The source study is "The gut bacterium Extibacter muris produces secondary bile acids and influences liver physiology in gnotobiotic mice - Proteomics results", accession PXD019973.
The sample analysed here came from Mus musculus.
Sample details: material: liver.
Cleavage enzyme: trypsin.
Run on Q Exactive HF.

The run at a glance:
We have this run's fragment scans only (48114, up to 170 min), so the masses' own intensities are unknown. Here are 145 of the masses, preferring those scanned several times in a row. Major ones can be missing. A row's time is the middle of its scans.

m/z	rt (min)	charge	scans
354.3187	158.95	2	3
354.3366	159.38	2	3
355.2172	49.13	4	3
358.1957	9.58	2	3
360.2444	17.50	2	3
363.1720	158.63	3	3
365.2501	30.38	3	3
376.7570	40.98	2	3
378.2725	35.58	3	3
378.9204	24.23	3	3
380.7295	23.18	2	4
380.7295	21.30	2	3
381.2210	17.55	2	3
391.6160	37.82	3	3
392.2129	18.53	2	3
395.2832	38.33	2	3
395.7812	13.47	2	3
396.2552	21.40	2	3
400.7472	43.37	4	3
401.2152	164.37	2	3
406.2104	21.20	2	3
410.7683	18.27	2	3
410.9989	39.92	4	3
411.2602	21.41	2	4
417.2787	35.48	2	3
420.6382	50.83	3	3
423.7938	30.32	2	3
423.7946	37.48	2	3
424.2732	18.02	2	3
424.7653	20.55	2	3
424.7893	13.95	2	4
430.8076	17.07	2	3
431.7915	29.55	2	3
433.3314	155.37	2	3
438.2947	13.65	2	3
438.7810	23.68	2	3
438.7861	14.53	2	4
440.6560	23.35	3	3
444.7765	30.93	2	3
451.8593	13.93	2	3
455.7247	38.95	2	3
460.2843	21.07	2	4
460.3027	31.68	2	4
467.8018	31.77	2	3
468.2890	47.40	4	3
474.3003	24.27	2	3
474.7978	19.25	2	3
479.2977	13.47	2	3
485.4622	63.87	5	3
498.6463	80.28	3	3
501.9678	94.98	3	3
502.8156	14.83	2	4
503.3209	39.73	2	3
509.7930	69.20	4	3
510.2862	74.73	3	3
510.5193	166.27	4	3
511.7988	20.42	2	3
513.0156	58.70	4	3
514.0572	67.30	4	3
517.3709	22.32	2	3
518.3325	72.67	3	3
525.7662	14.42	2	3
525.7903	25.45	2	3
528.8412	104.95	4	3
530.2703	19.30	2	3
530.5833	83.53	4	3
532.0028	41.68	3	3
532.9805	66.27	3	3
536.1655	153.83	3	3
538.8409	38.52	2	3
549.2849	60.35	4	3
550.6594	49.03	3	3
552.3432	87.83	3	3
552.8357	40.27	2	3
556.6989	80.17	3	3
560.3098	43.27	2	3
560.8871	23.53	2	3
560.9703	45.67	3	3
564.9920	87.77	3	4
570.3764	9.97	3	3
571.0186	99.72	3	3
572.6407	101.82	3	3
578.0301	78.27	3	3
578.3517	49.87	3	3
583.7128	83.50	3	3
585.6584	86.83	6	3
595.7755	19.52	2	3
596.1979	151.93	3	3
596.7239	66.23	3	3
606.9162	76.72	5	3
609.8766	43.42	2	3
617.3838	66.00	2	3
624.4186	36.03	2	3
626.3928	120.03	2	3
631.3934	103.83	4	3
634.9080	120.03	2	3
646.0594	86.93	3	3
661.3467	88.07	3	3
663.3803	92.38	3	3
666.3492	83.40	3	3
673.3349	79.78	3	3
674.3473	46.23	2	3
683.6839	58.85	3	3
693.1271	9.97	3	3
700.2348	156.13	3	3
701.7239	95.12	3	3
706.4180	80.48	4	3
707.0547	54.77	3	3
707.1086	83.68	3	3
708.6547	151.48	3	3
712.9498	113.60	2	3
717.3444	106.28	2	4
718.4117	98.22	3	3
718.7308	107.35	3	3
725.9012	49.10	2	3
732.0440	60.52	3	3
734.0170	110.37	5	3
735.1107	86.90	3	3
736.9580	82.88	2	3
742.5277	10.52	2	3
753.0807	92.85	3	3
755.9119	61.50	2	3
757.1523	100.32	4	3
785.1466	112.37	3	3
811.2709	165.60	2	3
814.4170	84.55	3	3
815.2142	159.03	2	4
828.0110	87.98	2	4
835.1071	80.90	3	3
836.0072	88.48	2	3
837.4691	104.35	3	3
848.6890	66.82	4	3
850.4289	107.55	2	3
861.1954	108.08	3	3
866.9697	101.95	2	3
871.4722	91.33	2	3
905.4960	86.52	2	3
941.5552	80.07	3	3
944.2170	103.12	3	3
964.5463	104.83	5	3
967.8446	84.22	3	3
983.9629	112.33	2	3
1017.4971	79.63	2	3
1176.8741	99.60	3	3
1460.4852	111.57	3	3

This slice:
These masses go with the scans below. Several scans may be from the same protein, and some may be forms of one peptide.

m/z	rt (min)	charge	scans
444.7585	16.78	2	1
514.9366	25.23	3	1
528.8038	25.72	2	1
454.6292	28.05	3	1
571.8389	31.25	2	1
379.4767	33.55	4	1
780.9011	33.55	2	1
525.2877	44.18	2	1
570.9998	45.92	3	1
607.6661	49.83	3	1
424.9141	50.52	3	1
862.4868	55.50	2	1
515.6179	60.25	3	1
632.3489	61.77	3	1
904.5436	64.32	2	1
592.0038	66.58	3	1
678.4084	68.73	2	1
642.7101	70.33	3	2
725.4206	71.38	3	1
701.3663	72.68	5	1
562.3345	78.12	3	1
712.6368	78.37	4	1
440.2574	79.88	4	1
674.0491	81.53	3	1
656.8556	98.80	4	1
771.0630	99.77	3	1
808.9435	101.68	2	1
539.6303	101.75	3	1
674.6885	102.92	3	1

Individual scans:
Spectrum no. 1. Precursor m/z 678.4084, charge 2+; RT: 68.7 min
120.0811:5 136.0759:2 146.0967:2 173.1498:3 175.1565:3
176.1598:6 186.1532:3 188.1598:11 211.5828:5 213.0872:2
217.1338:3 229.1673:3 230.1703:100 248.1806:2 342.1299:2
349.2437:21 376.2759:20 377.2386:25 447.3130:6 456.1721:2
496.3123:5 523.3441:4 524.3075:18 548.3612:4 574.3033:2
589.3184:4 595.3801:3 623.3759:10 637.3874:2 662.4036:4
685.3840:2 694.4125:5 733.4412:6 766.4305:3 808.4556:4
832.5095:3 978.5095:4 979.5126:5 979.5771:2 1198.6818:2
Peptide call: [+229.1629]-FFVANTAK[+229.1629]
Conf.: confident
Ions assigned: 120.0811 [Imm-F] | 230.1703 [tag ion] | 349.2437 [a1] | 376.2759 [y1] | 377.2386 [b1] | 447.3130 [y2] | 496.3123 [a2] | 524.3075 [b2] | 548.3612 [y3] | 595.3801 [a3] | 623.3759 [b3] | 662.4036 [y4] | 694.4125 [b4] | 733.4412 [y5] | 808.4556 [b5] | 832.5095 [y6] | 979.5771 [y7]

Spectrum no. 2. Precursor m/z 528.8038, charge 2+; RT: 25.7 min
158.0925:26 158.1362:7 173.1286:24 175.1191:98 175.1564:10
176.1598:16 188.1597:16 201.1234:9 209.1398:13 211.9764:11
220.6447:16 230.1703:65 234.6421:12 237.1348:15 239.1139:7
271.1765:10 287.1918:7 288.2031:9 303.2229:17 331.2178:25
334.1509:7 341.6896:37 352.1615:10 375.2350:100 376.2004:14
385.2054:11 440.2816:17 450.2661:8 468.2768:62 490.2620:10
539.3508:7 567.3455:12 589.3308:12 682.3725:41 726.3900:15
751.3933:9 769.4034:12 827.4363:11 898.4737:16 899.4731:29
Peptide call: [+229.1629]-THVDSLR
Conf.: confident
Ions assigned: 158.0925 [y1-NH3] | 173.1286 [internal SL-CO] | 175.1191 [y1] | 201.1234 [internal SL] | 209.1398 [internal HV-CO] | 230.1703 [tag ion] | 237.1348 [internal HV] | 271.1765 [y2-NH3] | 288.2031 [y2] | 303.2229 [a1] | 331.2178 [b1] | 341.6896 [b4++] | 352.1615 [internal HVD] | 375.2350 [y3] | 376.2004 [b5-H2O++] | 385.2054 [b5++] | 440.2816 [a2] | 450.2661 [b2-H2O] | 468.2768 [b2] | 490.2620 [y4] | 539.3508 [a3] | 567.3455 [b3] | 589.3308 [y5] | 682.3725 [b4] | 726.3900 [y6] | 751.3933 [b5-H2O] | 769.4034 [b5]

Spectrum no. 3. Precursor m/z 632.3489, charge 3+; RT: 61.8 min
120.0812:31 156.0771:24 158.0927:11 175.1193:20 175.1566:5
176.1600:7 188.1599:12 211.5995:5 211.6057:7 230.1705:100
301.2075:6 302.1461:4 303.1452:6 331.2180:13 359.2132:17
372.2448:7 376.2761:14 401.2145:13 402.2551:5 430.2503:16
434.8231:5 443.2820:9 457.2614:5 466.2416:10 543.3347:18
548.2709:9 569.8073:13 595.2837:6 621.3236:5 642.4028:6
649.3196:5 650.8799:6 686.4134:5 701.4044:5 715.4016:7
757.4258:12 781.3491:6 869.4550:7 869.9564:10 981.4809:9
Peptide call: [+229.1629]-EALVDK[+229.1629]GEEFSGR
Conf.: confident
Ions assigned: 120.0812 [Imm-F] | 158.0927 [y1-NH3] | 175.1193 [y1] | 230.1705 [tag ion] | 302.1461 [y3-NH3] | 331.2180 [a1] | 359.2132 [b1] | 402.2551 [a2] | 430.2503 [b2] | 466.2416 [y4] | 543.3347 [b3] | 569.8073 [y8++] | 595.2837 [y5] | 642.4028 [b4] | 650.8799 [b8++] | 715.4016 [b9++] | 757.4258 [b5] | 781.3491 [y7]

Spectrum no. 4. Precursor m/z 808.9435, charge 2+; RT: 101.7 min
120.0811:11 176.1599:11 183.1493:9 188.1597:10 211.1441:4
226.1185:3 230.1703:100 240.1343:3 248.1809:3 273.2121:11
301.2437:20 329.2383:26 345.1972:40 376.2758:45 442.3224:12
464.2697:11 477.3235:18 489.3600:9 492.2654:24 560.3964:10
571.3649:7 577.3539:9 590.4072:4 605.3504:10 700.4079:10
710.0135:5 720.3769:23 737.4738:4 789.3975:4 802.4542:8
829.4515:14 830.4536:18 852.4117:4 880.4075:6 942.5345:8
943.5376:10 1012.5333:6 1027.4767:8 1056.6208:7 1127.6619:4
Peptide call: [+229.1629]-DFIDC[+57.0215]FLTK[+229.1629]
Conf.: confident
Ions assigned: 120.0811 [Imm-F] | 230.1703 [tag ion] | 345.1972 [b1] | 376.2758 [y1] | 464.2697 [a2] | 477.3235 [y2] | 492.2654 [b2] | 577.3539 [a3] | 590.4072 [y3] | 605.3504 [b3] | 720.3769 [b4] | 737.4738 [y4] | 852.4117 [a5] | 880.4075 [b5] | 1012.5333 [y6] | 1027.4767 [b6]
Probably mixed in: [+229.1629]-VLEEELLALK[+229.1629], 2+, precursor 808.01. Ions: 442.3224 [b2] | 489.3600 [y2] | 560.3964 [y3] | 571.3649 [b3] | 700.4079 [b4] | 829.4515 [b5] | 942.5345 [b6]

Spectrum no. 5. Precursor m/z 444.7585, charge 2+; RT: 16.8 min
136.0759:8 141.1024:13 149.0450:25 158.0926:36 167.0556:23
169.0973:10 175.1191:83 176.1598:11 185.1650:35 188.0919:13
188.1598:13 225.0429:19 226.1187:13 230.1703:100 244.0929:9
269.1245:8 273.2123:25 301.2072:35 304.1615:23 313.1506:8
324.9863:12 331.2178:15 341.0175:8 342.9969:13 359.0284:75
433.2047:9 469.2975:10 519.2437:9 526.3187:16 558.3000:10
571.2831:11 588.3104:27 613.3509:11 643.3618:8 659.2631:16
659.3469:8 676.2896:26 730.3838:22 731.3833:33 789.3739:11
Peptide call: [+229.1629]-APAGSTR
Conf.: confident
Ions assigned: 158.0926 [y1-NH3] | 175.1191 [y1] | 226.1187 [internal PAG] | 230.1703 [tag ion] | 273.2123 [a1] | 301.2072 [b1] | 313.1506 [internal PAGS] | 469.2975 [b3] | 526.3187 [b4] | 571.2831 [y6-NH3] | 588.3104 [y6] | 613.3509 [b5]

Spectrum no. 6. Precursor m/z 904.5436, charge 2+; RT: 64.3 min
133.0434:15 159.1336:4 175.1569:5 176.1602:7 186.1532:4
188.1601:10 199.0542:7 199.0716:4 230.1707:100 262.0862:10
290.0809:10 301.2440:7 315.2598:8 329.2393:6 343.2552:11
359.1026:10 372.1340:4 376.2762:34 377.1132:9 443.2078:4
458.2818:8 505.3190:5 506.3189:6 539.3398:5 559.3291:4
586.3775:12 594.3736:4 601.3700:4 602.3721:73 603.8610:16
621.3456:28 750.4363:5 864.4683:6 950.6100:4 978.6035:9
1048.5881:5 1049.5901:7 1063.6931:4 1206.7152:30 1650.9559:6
Peptide call: [+229.1629]-LYDK[+229.1629]IDPEK[+229.1629]
Conf.: confident
Ions assigned: 230.1707 [tag ion] | 315.2598 [a1] | 343.2552 [b1] | 376.2762 [y1] | 505.3190 [y2] | 506.3189 [b2] | 586.3775 [internal DK[+229.1629]I] | 594.3736 [y6++] | 602.3721 [y3] | 603.8610 [b6++] | 621.3456 [b3] | 950.6100 [a4] | 978.6035 [b4] | 1206.7152 [b6]

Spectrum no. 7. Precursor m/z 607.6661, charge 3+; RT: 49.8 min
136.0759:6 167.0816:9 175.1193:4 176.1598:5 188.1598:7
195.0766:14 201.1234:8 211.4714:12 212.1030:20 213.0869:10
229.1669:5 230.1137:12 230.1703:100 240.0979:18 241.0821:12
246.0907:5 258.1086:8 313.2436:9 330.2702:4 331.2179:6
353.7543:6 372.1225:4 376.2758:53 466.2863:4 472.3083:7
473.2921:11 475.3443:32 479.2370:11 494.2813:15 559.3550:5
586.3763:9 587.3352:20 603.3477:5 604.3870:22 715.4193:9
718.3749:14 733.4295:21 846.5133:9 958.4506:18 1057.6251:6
Peptide call: QEMNK[+229.1629]DLEEVK[+229.1629]
Conf.: confident
Ions assigned: 230.1137 [a2] | 230.1703 [tag ion] | 240.0979 [b2-H2O] | 241.0821 [b2-NH3] | 246.0907 [internal MN] | 258.1086 [b2] | 372.1225 [b3-NH3] | 376.2758 [y1] | 472.3083 [internal NK[+229.1629]] | 473.2921 [internal K[+229.1629]D] | 475.3443 [y2] | 479.2370 [b6-H2O++] | 586.3763 [y3-H2O] | 587.3352 [internal NK[+229.1629]D] | 603.3477 [internal MNK[+229.1629]] | 604.3870 [y3] | 715.4193 [y4-H2O] | 718.3749 [internal MNK[+229.1629]D] | 733.4295 [y4] | 846.5133 [y5] | 958.4506 [b6-NH3]

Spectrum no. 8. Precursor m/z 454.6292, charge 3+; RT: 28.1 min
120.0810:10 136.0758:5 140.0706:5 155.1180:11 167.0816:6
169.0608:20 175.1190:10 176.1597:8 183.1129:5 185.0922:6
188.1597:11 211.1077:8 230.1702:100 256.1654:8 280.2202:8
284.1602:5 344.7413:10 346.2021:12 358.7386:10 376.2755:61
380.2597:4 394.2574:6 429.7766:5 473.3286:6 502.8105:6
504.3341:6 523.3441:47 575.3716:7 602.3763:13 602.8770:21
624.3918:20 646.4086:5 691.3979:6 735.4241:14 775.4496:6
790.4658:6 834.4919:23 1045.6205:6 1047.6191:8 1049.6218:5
Peptide call: [+229.1629]-EK[+229.1629]AAAGK[+229.1629]
Conf.: probable
Ions assigned: 230.1702 [tag ion] | 358.7386 [b2++] | 376.2755 [y1] | 394.2574 [b3++] | 429.7766 [b4++] | 504.3341 [y3] | 575.3716 [y4] | 646.4086 [y5]

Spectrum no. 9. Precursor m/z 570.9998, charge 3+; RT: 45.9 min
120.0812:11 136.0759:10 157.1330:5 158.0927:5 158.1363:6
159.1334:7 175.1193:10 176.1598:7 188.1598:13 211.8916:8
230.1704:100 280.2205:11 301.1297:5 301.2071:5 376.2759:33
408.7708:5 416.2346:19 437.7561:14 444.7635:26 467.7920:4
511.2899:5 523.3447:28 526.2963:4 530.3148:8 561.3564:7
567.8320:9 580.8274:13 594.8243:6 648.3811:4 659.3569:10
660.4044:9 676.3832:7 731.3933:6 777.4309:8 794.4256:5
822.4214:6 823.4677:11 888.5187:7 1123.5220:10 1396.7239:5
Peptide call: [+229.1629]-ADK[+229.1629]DYHFK[+229.1629]
Conf.: confident
Ions assigned: 120.0812 [Imm-F] | 136.0759 [Imm-Y] | 230.1704 [tag ion] | 301.2071 [b1] | 376.2759 [y1] | 416.2346 [b2] | 444.7635 [b4++] | 523.3447 [y2] | 526.2963 [b5++] | 594.8243 [b6++] | 648.3811 [y6++] | 659.3569 [b7-H2O++] | 660.4044 [y3] | 823.4677 [y4] | 888.5187 [b4]

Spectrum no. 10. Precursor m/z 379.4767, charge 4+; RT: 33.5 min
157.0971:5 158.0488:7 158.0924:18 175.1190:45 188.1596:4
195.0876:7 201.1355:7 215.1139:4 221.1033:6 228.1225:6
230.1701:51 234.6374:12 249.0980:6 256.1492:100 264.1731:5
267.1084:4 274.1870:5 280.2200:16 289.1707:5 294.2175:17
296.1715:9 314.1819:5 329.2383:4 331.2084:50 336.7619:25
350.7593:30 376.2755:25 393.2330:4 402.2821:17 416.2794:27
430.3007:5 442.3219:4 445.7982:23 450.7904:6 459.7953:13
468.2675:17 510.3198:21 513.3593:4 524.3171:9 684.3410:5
Peptide call: [+229.1629]-K[+229.1629]LMSEHGVR
Conf.: confident
Ions assigned: 157.0971 [internal GV] | 158.0924 [y1-NH3] | 175.1190 [y1] | 195.0876 [internal HG] | 230.1701 [tag ion] | 234.6374 [y4++] | 249.0980 [internal EH-H2O] | 267.1084 [internal EH] | 274.1870 [y2] | 294.2175 [b1++] | 314.1819 [y3-NH3] | 331.2084 [y3] | 350.7593 [b2++] | 416.2794 [b3++] | 450.7904 [b4-H2O++] | 459.7953 [b4++] | 468.2675 [y4] | 524.3171 [b5++] | 684.3410 [y6]

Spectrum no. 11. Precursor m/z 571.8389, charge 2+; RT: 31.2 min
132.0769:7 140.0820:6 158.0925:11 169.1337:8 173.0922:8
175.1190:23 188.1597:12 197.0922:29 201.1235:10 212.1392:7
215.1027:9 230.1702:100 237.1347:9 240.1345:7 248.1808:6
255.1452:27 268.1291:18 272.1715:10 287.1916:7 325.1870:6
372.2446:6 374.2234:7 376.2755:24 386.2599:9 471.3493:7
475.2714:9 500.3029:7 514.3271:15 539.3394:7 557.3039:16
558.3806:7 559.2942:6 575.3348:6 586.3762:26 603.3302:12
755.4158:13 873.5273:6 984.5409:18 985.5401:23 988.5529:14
Peptide call: DLK[+229.1629]PSTPR
Conf.: confident
Ions assigned: 158.0925 [y1-NH3] | 175.1190 [y1] | 201.1235 [a2] | 230.1702 [tag ion] | 255.1452 [y2-NH3] | 272.1715 [y2] | 514.3271 [y7++] | 557.3039 [y5] | 558.3806 [a3] | 586.3762 [b3]

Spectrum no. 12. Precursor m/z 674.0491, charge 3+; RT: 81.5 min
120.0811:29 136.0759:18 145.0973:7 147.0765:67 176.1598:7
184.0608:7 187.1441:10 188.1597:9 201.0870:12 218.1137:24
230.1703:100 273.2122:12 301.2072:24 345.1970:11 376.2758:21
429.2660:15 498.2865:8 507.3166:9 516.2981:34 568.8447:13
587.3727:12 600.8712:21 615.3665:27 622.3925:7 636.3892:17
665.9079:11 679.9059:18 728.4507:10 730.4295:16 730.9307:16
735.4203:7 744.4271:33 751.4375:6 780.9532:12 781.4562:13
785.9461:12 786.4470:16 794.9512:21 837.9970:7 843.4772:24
Peptide call: [+229.1629]-AQSVIDK[+229.1629]ASETLTAQ
Conf.: confident
Ions assigned: 147.0765 [y1] | 201.0870 [y2-NH3] | 218.1137 [y2] | 230.1703 [tag ion] | 273.2122 [a1] | 301.2072 [b1] | 429.2660 [b2] | 498.2865 [b3-H2O] | 516.2981 [b3] | 587.3727 [a4] | 600.8712 [b7++] | 615.3665 [b4] | 636.3892 [b8++] | 679.9059 [b9++] | 728.4507 [b5] | 735.4203 [b10-H2O++] | 744.4271 [b10++] | 785.9461 [b11-H2O++] | 786.4470 [b11-H2O++ iso1] | 794.9512 [b11++] | 843.4772 [b6]

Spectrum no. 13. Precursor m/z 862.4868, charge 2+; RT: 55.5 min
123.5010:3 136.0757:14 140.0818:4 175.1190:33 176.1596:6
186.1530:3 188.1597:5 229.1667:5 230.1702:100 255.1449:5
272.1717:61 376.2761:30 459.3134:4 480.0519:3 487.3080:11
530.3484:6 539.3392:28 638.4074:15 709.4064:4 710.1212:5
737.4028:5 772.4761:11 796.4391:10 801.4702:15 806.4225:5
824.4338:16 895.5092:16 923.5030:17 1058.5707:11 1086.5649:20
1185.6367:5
Peptide call: K[+229.1629]ESYSVYVYK[+229.1629]
Conf.: likely
Close rivals: [+229.1629]-KESYSVYVYK[+229.1629] [unlikely]
Localization is not certain.
Ions assigned under the best match: 136.0757 [Imm-Y] | 230.1702 [tag ion] | 376.2761 [y1] | 459.3134 [a2] | 487.3080 [b2] | 539.3392 [y2] | 638.4074 [y3] | 709.4064 [a4] | 737.4028 [b4] | 796.4391 [a5] | 801.4702 [y4] | 806.4225 [b5-H2O] | 824.4338 [b5] | 895.5092 [a6] | 923.5030 [b6] | 1058.5707 [a7] | 1086.5649 [b7] | 1185.6367 [b8]

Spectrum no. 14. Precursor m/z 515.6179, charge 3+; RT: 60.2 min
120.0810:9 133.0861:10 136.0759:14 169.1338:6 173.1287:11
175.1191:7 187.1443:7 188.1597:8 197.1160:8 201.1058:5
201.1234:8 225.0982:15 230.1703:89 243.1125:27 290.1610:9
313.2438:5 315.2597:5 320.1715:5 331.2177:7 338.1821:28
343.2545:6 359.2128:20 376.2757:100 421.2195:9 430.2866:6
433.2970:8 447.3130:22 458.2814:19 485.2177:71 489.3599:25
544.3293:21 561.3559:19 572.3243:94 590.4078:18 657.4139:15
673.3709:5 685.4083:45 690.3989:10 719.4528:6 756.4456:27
Peptide call: HSLM[+15.9949]PMLETLK[+229.1629]
Conf.: confident
Ions assigned: 225.0982 [b2] | 230.1703 [tag ion] | 243.1125 [b4++] | 320.1715 [b3-H2O] | 338.1821 [b3] | 376.2757 [y1] | 421.2195 [b4-CH4SO] | 485.2177 [b4] | 489.3599 [y2] | 590.4078 [y3] | 719.4528 [y4]

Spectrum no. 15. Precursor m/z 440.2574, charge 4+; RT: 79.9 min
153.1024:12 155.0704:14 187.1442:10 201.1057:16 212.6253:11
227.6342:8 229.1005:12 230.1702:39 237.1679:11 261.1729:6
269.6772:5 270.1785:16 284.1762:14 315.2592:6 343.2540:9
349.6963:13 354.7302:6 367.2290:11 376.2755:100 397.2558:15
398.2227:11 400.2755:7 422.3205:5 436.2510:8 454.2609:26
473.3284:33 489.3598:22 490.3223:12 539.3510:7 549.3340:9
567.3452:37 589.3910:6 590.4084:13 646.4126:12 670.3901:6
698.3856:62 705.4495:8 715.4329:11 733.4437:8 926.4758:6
Against scan 14, the neutral mass is about 213.17 Da heavier. The peaks in common include scan 14's y1, y2 and y3. Shifted by that mass, divided by the ion's charge: scan 14's b4 to 698.3856, b4++ to 349.6963.
Peptide call: [+229.1629]-HSLMPMLETLK[+229.1629]
Conf.: confident
Ions assigned: 201.1057 [internal MP-CO] | 227.6342 [b2++] | 229.1005 [internal MP] | 230.1702 [tag ion] | 284.1762 [b3++] | 349.6963 [b4++] | 367.2290 [b1] | 376.2755 [y1] | 398.2227 [b5++] | 436.2510 [b2-H2O] | 454.2609 [b2] | 489.3598 [y2] | 539.3510 [a3] | 549.3340 [b3-H2O] | 567.3452 [b3] | 590.4084 [y3] | 670.3901 [a4] | 698.3856 [b4] | 926.4758 [b6]

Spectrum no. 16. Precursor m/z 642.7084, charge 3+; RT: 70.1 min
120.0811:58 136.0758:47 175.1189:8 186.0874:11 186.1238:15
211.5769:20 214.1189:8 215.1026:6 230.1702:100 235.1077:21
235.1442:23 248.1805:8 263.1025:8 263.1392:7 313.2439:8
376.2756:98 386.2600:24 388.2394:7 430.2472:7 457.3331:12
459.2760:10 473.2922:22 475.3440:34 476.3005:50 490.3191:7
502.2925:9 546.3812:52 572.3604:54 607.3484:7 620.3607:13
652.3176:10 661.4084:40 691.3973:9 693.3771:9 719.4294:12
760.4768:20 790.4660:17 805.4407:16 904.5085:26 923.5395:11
Peptide call: VK[+229.1629]DFANVYVDAVK[+229.1629]
Conf.: confident
Ions assigned: 120.0811 [Imm-F] | 136.0758 [Imm-Y] | 186.0874 [internal AN] | 186.1238 [internal NV-CO] | 214.1189 [internal NV] | 215.1026 [internal VD] | 230.1702 [tag ion] | 235.1077 [internal DF-CO] | 235.1442 [internal VY-CO] | 263.1025 [internal DF] | 263.1392 [internal VY] | 376.2756 [y1] | 457.3331 [b2] | 473.2922 [internal K[+229.1629]D] | 475.3440 [y2] | 502.2925 [b7++] | 546.3812 [y3] | 572.3604 [b3] | 620.3607 [internal K[+229.1629]DF] | 661.4084 [y4] | 691.3973 [internal K[+229.1629]DFA] | 719.4294 [b4] | 760.4768 [y5] | 790.4660 [b5] | 904.5085 [b6] | 923.5395 [y6]

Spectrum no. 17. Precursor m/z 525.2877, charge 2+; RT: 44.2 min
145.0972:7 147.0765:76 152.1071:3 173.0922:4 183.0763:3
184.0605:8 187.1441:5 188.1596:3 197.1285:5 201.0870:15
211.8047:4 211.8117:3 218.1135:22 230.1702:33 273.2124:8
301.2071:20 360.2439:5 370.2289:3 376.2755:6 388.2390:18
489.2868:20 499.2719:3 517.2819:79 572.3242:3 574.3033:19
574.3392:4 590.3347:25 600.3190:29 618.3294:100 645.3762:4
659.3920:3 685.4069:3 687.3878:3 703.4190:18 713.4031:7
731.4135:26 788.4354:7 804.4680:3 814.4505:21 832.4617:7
Relative to scan 12, the neutral mass is about 970.56 Da lighter. The peaks in common include scan 12's b1, y1 and y2.
Peptide call: [+229.1629]-ASETLTAQ
Conf.: confident
Ions assigned: 145.0972 [internal TA-CO] | 147.0765 [y1] | 173.0922 [internal TA] | 201.0870 [y2-NH3] | 218.1135 [y2] | 230.1702 [tag ion] | 273.2124 [a1] | 301.2071 [b1] | 360.2439 [a2] | 370.2289 [b2-H2O] | 388.2390 [b2] | 489.2868 [a3] | 499.2719 [b3-H2O] | 517.2819 [b3] | 590.3347 [a4] | 600.3190 [b4-H2O] | 618.3294 [b4] | 703.4190 [a5] | 713.4031 [b5-H2O] | 731.4135 [b5] | 804.4680 [a6] | 814.4505 [b6-H2O] | 832.4617 [b6]

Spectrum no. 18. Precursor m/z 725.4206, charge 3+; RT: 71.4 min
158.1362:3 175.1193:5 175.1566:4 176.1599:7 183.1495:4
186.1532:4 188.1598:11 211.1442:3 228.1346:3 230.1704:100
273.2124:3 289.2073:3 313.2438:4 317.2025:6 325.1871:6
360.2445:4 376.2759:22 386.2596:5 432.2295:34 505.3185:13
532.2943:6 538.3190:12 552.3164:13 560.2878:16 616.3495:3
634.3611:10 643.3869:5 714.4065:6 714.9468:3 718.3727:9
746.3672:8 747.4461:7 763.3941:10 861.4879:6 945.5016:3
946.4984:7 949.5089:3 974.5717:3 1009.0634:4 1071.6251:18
Peptide call: [+229.1629]-SDQWK[+229.1629]PLNLEEK[+229.1629]
Conf.: confident
Ions assigned: 183.1495 [internal PL-CO] | 211.1442 [internal PL] | 228.1346 [internal LN] | 230.1704 [tag ion] | 289.2073 [a1] | 317.2025 [b1] | 325.1871 [internal PLN] | 376.2759 [y1] | 432.2295 [b2] | 505.3185 [y2] | 532.2943 [a3] | 552.3164 [b5++] | 560.2878 [b3] | 616.3495 [y3-H2O] | 634.3611 [y3] | 714.4065 [b8++] | 714.9468 [y8++] | 718.3727 [a4] | 746.3672 [b4] | 747.4461 [y4] | 861.4879 [y5] | 974.5717 [y6] | 1071.6251 [y7]

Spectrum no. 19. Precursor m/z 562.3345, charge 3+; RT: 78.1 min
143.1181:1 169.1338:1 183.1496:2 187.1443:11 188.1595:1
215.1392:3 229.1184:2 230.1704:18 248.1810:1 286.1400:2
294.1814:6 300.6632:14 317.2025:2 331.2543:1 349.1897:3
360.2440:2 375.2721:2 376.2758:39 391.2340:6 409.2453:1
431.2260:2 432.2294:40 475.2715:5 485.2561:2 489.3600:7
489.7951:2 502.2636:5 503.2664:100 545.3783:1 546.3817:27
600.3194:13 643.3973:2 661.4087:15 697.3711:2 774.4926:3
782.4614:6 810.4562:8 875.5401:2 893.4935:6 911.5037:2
Peptide call: [+229.1629]-SDAPPLTLDGIK[+229.1629]
Conf.: confident
Ions assigned: 187.1443 [internal LT-CO] | 215.1392 [internal LT] | 229.1184 [internal LD] | 230.1704 [tag ion] | 286.1400 [internal LDG] | 317.2025 [b1] | 376.2758 [y1] | 409.2453 [internal PPLT] | 432.2294 [b2] | 475.2715 [a3] | 485.2561 [b3-H2O] | 489.3600 [y2] | 503.2664 [b3] | 546.3817 [y3] | 600.3194 [b4] | 643.3973 [y4-H2O] | 661.4087 [y4] | 697.3711 [b5] | 774.4926 [y5] | 782.4614 [a6] | 810.4562 [b6] | 875.5401 [y6] | 893.4935 [b7-H2O] | 911.5037 [b7]

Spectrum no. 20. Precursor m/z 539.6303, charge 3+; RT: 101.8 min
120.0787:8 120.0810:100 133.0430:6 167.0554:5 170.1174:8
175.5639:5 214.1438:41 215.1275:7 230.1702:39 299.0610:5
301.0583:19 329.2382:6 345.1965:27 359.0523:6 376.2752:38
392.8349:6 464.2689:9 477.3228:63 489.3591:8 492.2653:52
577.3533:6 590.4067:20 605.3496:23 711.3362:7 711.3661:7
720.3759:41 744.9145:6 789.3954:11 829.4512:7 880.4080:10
The same neutral mass as scan 4, at another charge and at about the same time. Shared peaks include that scan's b1, b2, b3, b4, b5, y1, y2 and y3.
Peptide call: [+229.1629]-DFIDC[+57.0215]FLTK[+229.1629]
Conf.: confident
Ions assigned: 120.0810 [Imm-F] | 133.0430 [Imm-C(cam)] | 230.1702 [tag ion] | 345.1965 [b1] | 376.2752 [y1] | 464.2689 [a2] | 477.3228 [y2] | 492.2653 [b2] | 577.3533 [a3] | 590.4067 [y3] | 605.3496 [b3] | 720.3759 [b4] | 880.4080 [b5]

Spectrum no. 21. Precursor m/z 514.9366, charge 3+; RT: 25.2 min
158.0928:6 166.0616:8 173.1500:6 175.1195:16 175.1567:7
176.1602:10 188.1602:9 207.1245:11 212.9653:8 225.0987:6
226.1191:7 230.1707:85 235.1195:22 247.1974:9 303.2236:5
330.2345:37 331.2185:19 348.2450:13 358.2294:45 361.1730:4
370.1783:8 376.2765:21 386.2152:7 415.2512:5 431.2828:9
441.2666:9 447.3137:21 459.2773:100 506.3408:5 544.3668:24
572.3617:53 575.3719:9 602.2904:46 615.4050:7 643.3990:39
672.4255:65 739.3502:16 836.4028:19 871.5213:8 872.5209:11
Peptide call: [+229.1629]-TQLAPHSEQM[+15.9949]R
Conf.: confident
Ions assigned: 158.0928 [y1-NH3] | 175.1195 [y1] | 230.1707 [tag ion] | 303.2236 [a1] | 331.2185 [b1] | 386.2152 [y3-CH4SO] | 431.2828 [a2] | 441.2666 [b2-H2O] | 459.2773 [b2] | 544.3668 [a3] | 572.3617 [b3] | 602.2904 [y5-CH4SO] | 615.4050 [a4] | 643.3990 [b4] | 739.3502 [y6-CH4SO] | 836.4028 [y7-CH4SO]

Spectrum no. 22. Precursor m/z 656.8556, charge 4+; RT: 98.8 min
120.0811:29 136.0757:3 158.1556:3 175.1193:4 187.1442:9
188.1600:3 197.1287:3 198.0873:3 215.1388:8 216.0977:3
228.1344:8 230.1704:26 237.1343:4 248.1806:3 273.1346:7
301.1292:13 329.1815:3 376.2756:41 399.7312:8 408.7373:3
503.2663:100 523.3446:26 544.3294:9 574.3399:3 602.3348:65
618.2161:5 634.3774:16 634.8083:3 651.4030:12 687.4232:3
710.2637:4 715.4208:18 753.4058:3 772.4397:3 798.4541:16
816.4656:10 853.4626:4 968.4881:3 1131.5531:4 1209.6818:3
Peptide call: [+229.1629]-GTDVITLLNTVHYDSDQFK[+229.1629]
Conf.: confident
Ions assigned: 120.0811 [Imm-F] | 136.0757 [Imm-Y] | 187.1442 [internal IT-CO] | 197.1287 [internal IT-H2O] | 198.0873 [internal NT-H2O] | 215.1388 [internal IT] | 216.0977 [internal NT] | 228.1344 [internal LN] | 230.1704 [tag ion] | 237.1343 [internal VH] | 273.1346 [internal HY-CO] | 301.1292 [internal HY] | 329.1815 [internal LNT] | 376.2756 [y1] | 503.2663 [b3] | 523.3446 [y2] | 574.3399 [a4] | 602.3348 [b4] | 634.3774 [y3-NH3] | 634.8083 [y8++] | 651.4030 [y3] | 687.4232 [a5] | 715.4208 [b5] | 798.4541 [b6-H2O] | 816.4656 [b6] | 853.4626 [y5] | 968.4881 [y6] | 1131.5531 [y7]

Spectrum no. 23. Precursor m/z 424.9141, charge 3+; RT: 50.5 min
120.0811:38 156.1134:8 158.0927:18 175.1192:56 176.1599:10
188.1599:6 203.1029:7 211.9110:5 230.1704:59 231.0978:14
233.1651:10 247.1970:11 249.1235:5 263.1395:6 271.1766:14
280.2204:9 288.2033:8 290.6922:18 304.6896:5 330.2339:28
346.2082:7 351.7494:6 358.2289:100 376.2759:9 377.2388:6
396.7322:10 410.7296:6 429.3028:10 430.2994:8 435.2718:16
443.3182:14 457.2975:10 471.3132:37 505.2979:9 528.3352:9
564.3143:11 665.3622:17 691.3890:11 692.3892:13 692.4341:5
Peptide call: [+229.1629]-QLHTEFLR
Conf.: confident
Ions assigned: 120.0811 [Imm-F] | 158.0927 [y1-NH3] | 175.1192 [y1] | 203.1029 [internal TE-CO] | 230.1704 [tag ion] | 231.0978 [internal TE] | 271.1766 [y2-NH3] | 288.2033 [y2] | 304.6896 [b3++] | 330.2339 [a1] | 346.2082 [b4-H2O++] | 358.2289 [b1] | 410.7296 [b5-H2O++] | 435.2718 [y3] | 443.3182 [a2] | 471.3132 [b2] | 564.3143 [y4] | 665.3622 [y5] | 692.3892 [b4-NH3]

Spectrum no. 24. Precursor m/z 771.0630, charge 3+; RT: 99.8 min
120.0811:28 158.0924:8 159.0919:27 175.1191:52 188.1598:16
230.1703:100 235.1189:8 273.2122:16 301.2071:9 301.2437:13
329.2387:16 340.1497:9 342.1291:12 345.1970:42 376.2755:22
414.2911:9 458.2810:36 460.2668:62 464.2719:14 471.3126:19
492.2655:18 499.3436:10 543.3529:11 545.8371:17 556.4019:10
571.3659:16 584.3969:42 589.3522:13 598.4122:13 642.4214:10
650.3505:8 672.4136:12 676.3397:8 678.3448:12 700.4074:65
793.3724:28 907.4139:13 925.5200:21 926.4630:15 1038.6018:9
Peptide call: [+229.1629]-DFWDNLEK[+229.1629]ETDWVR
Conf.: confident
Ions assigned: 120.0811 [Imm-F] | 158.0924 [y1-NH3] | 159.0919 [Imm-W] | 175.1191 [y1] | 230.1703 [tag ion] | 345.1970 [b1] | 460.2668 [y3] | 464.2719 [a2] | 492.2655 [b2] | 650.3505 [a3] | 676.3397 [y5] | 678.3448 [b3] | 793.3724 [b4] | 907.4139 [b5] | 926.4630 [b11++]

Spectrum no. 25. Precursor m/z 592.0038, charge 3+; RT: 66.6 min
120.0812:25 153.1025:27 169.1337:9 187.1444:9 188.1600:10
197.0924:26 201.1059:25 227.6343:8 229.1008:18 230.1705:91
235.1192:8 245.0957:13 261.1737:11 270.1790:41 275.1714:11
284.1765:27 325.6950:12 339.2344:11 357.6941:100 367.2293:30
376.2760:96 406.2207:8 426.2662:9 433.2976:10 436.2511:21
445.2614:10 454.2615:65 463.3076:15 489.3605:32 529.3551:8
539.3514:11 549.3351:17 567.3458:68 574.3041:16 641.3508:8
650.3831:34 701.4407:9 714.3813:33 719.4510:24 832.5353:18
Against scan 14, the neutral mass is about 229.16 Da heavier. Recurring here: scan 14's y1, y2 and y4. Shifted by that mass, divided by the ion's charge: scan 14's b2 to 454.2615, b3 to 567.3458, b4 to 714.3813, b4++ to 357.6941.
Peptide call: [+229.1629]-HSLM[+15.9949]PMLETLK[+229.1629]
Conf.: confident
Ions assigned: 201.1059 [internal PM-CO] | 227.6343 [b2++] | 229.1008 [internal PM] | 230.1705 [tag ion] | 245.0957 [internal M[+15.9949]P] | 275.1714 [b3-H2O++] | 284.1765 [b3++] | 339.2344 [a1] | 357.6941 [b4++] | 367.2293 [b1] | 376.2760 [y1] | 406.2207 [b5++] | 426.2662 [a2] | 436.2511 [b2-H2O] | 454.2615 [b2] | 489.3605 [y2] | 539.3514 [a3] | 549.3351 [b3-H2O] | 567.3458 [b3] | 650.3831 [b4-CH4SO] | 701.4407 [y4-H2O] | 714.3813 [b4] | 719.4510 [y4] | 832.5353 [y5]

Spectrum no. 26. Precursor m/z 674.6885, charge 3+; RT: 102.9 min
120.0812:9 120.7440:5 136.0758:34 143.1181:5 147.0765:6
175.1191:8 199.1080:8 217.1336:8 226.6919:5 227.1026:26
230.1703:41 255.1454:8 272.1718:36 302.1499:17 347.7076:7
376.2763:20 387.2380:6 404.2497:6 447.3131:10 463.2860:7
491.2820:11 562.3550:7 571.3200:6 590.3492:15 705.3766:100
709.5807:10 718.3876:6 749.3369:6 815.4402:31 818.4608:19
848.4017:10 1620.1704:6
Peptide call: [+229.1629]-GGFVDLPEYPFGLEPR
Conf.: confident
Ions assigned: 120.0812 [Imm-F] | 136.0758 [Imm-Y] | 175.1191 [y1] | 199.1080 [internal PE-CO] | 227.1026 [internal PE] | 230.1703 [tag ion] | 255.1454 [y2-NH3] | 272.1718 [y2] | 302.1499 [internal PFG] | 463.2860 [a3] | 491.2820 [b3] | 562.3550 [a4] | 571.3200 [y5] | 590.3492 [b4] | 705.3766 [b5] | 718.3876 [y6] | 815.4402 [y7] | 818.4608 [b6]

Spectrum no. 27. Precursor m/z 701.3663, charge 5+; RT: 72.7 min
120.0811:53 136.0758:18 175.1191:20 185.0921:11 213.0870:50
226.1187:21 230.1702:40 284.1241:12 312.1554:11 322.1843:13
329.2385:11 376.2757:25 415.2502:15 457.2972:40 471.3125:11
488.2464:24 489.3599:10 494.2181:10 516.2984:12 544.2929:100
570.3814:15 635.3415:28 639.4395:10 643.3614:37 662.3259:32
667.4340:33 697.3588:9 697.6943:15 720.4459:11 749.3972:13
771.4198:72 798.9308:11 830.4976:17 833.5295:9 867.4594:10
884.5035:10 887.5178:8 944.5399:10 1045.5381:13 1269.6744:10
Peptide call: [+229.1629]-GGAEVQIFAPDVPQMHVIDHTK[+229.1629]GEPSER
Conf.: probable
Ions assigned: 120.0811 [Imm-F] | 175.1191 [y1] | 185.0921 [internal PS] | 213.0870 [internal PD] | 226.1187 [internal PQ] | 230.1702 [tag ion] | 284.1241 [internal APD] | 312.1554 [internal PDV] | 415.2502 [b3] | 488.2464 [y4] | 494.2181 [internal PQMH] | 516.2984 [a4] | 544.2929 [b4] | 635.3415 [y9++] | 643.3614 [b5] | 697.3588 [y16+++] | 697.6943 [y16+++ iso1] | 749.3972 [y11++] | 771.4198 [b6] | 798.9308 [y12++] | 867.4594 [y13++] | 884.5035 [b7] | 1045.5381 [y16++] | 1269.6744 [y9]

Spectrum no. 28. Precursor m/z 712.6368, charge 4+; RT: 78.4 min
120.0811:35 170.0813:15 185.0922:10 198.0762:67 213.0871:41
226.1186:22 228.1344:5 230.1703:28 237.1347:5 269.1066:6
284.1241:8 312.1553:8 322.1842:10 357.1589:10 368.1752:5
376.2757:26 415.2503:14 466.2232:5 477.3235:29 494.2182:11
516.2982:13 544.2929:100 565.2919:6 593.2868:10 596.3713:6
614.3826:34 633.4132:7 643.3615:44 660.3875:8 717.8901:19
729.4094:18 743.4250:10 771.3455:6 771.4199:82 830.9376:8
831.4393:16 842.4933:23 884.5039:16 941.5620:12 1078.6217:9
Against scan 27, the neutral mass is about 655.28 Da lighter. Shared peaks include scan 27's b3, b4, b5, b6 and b7. Shifted by that mass, divided by the ion's charge: that scan's y9 to 614.3826 (y3 here), y16++ to 717.8901 (y10++ here).
Peptide call: [+229.1629]-GGAEVQIFAPDVPQMHVIDHTK[+229.1629]
Conf.: confident
Ions assigned: 120.0811 [Imm-F] | 185.0922 [internal PD-CO] | 213.0871 [internal PD] | 226.1186 [internal PQ] | 228.1344 [internal VQ] | 230.1703 [tag ion] | 237.1347 [internal HV] | 269.1066 [internal MH] | 284.1241 [internal APD] | 312.1553 [internal PDV] | 357.1589 [internal PQM] | 368.1752 [internal MHV] | 376.2757 [y1] | 415.2503 [b3] | 477.3235 [y2] | 494.2182 [internal PQMH] | 516.2982 [a4] | 544.2929 [b4] | 593.2868 [internal PQMHV] | 596.3713 [y3-H2O] | 614.3826 [y3] | 643.3615 [b5] | 717.8901 [y10++] | 729.4094 [y4] | 743.4250 [a6] | 771.4199 [b6] | 842.4933 [y5] | 884.5039 [b7] | 941.5620 [y6] | 1078.6217 [y7]

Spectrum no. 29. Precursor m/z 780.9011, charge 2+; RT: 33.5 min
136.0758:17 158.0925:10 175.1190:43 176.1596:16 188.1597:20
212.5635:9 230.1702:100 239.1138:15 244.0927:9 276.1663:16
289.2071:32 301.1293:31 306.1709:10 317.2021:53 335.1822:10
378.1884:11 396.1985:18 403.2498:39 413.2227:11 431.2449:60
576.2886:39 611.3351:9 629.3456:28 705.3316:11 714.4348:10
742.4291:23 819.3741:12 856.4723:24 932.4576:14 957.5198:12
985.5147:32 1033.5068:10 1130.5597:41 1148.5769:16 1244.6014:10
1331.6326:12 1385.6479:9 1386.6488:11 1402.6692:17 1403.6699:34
Peptide call: [+229.1629]-SNPTLNEYHTR
Conf.: confident
Ions assigned: 136.0758 [Imm-Y] | 158.0925 [y1-NH3] | 175.1190 [y1] | 230.1702 [tag ion] | 239.1138 [internal HT] | 244.0927 [internal NE] | 276.1663 [y2] | 289.2071 [a1] | 301.1293 [internal YH] | 317.2021 [b1] | 396.1985 [y3-NH3] | 403.2498 [a2] | 413.2227 [y3] | 431.2449 [b2] | 576.2886 [y4] | 611.3351 [b4-H2O] | 629.3456 [b4] | 705.3316 [y5] | 714.4348 [a5] | 742.4291 [b5] | 819.3741 [y6] | 856.4723 [b6] | 932.4576 [y7] | 957.5198 [a7] | 985.5147 [b7] | 1033.5068 [y8] | 1130.5597 [y9] | 1148.5769 [b8] | 1244.6014 [y10]

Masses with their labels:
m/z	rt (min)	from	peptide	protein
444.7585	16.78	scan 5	[+229.1629]-APAGSTR	Bhmt2
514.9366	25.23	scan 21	[+229.1629]-TQLAPHSEQM[+15.9949]R	Apoa1
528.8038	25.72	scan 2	[+229.1629]-THVDSLR	Apoa1
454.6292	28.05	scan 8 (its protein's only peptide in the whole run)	[+229.1629]-EK[+229.1629]AAAGK[+229.1629]	Plec (rests on one peptide)
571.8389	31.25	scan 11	DLK[+229.1629]PSTPR	Npm1
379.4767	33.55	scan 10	[+229.1629]-K[+229.1629]LMSEHGVR	Suclg2
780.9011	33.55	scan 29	[+229.1629]-SNPTLNEYHTR	Apoa1
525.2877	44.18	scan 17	[+229.1629]-ASETLTAQ	Apoa1
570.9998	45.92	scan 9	[+229.1629]-ADK[+229.1629]DYHFK[+229.1629]	Npm1
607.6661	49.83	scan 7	QEMNK[+229.1629]DLEEVK[+229.1629]	Apoa1
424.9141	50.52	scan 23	[+229.1629]-QLHTEFLR	Bhmt2
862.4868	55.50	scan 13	K[+229.1629]ESYSVYVYK[+229.1629] (site uncertain)	H2bc4 (or a close relative)
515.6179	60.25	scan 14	HSLM[+15.9949]PMLETLK[+229.1629]	Apoa1
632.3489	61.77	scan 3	[+229.1629]-EALVDK[+229.1629]GEEFSGR	Cyp2f2
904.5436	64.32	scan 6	[+229.1629]-LYDK[+229.1629]IDPEK[+229.1629]	Ndufab1
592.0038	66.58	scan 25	[+229.1629]-HSLM[+15.9949]PMLETLK[+229.1629]	Apoa1
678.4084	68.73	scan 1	[+229.1629]-FFVANTAK[+229.1629]	Suclg2
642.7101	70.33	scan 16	VK[+229.1629]DFANVYVDAVK[+229.1629]	Apoa1
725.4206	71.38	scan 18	[+229.1629]-SDQWK[+229.1629]PLNLEEK[+229.1629]	Eif4g1
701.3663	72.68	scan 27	[+229.1629]-GGAEVQIFAPDVPQMHVIDHTK[+229.1629]GEPSER	Gatd3
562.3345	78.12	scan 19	[+229.1629]-SDAPPLTLDGIK[+229.1629]	Ndufab1
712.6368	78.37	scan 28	[+229.1629]-GGAEVQIFAPDVPQMHVIDHTK[+229.1629]	Gatd3
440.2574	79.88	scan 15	[+229.1629]-HSLMPMLETLK[+229.1629]	Apoa1
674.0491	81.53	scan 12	[+229.1629]-AQSVIDK[+229.1629]ASETLTAQ	a variant or close relative of Apoa1
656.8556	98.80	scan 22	[+229.1629]-GTDVITLLNTVHYDSDQFK[+229.1629]	Cyp2f2
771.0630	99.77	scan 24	[+229.1629]-DFWDNLEK[+229.1629]ETDWVR	Apoa1
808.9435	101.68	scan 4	[+229.1629]-DFIDC[+57.0215]FLTK[+229.1629]	Cyp2f2
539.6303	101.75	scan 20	[+229.1629]-DFIDC[+57.0215]FLTK[+229.1629]	Cyp2f2
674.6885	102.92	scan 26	[+229.1629]-GGFVDLPEYPFGLEPR	Bhmt2

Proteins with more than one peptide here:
- Scans 1 and 10: 2 peptides of Succinate--CoA ligase [GDP-forming] subunit beta, mitochondrial (Suclg2, Q9Z2I8). These scans cover residues 48-56 and 60-67 of its 433 residues.
- Scans 2, 7, 12, 14, 15, 16, 17, 21, 24, 25 and 29: 9 peptides of Apolipoprotein A-I (Apoa1, Q00623) or of its close relatives.
- Scans 3, 4, 20 and 22: 3 peptides of Cytochrome P450 2F2 (Cyp2f2, P33267). These scans cover residues 86-98, 263-271 and 385-403 of its 491 residues.
- Scans 5, 23 and 26: 3 peptides of S-methylmethionine--homocysteine S-methyltransferase BHMT2 (Bhmt2, Q91WS4). These scans cover residues 2-8, 58-65 and 250-265 of its 363 residues.
- Scans 6 and 19: 2 peptides of Acyl carrier protein, mitochondrial (Ndufab1, Q9CR21). These scans cover residues 69-80 and 89-97 of its 156 residues.
- Scans 9 and 11: 2 peptides of Nucleophosmin (Npm1, Q61937). These scans cover residues 25-32 and 212-219 of its 292 residues.
- Scans 27 and 28: 2 peptides of Glutamine amidotransferase-like class 1 domain-containing protein 3, mitochondrial (Gatd3, Q9D172). These scans cover residues 71-98 of its 266 residues.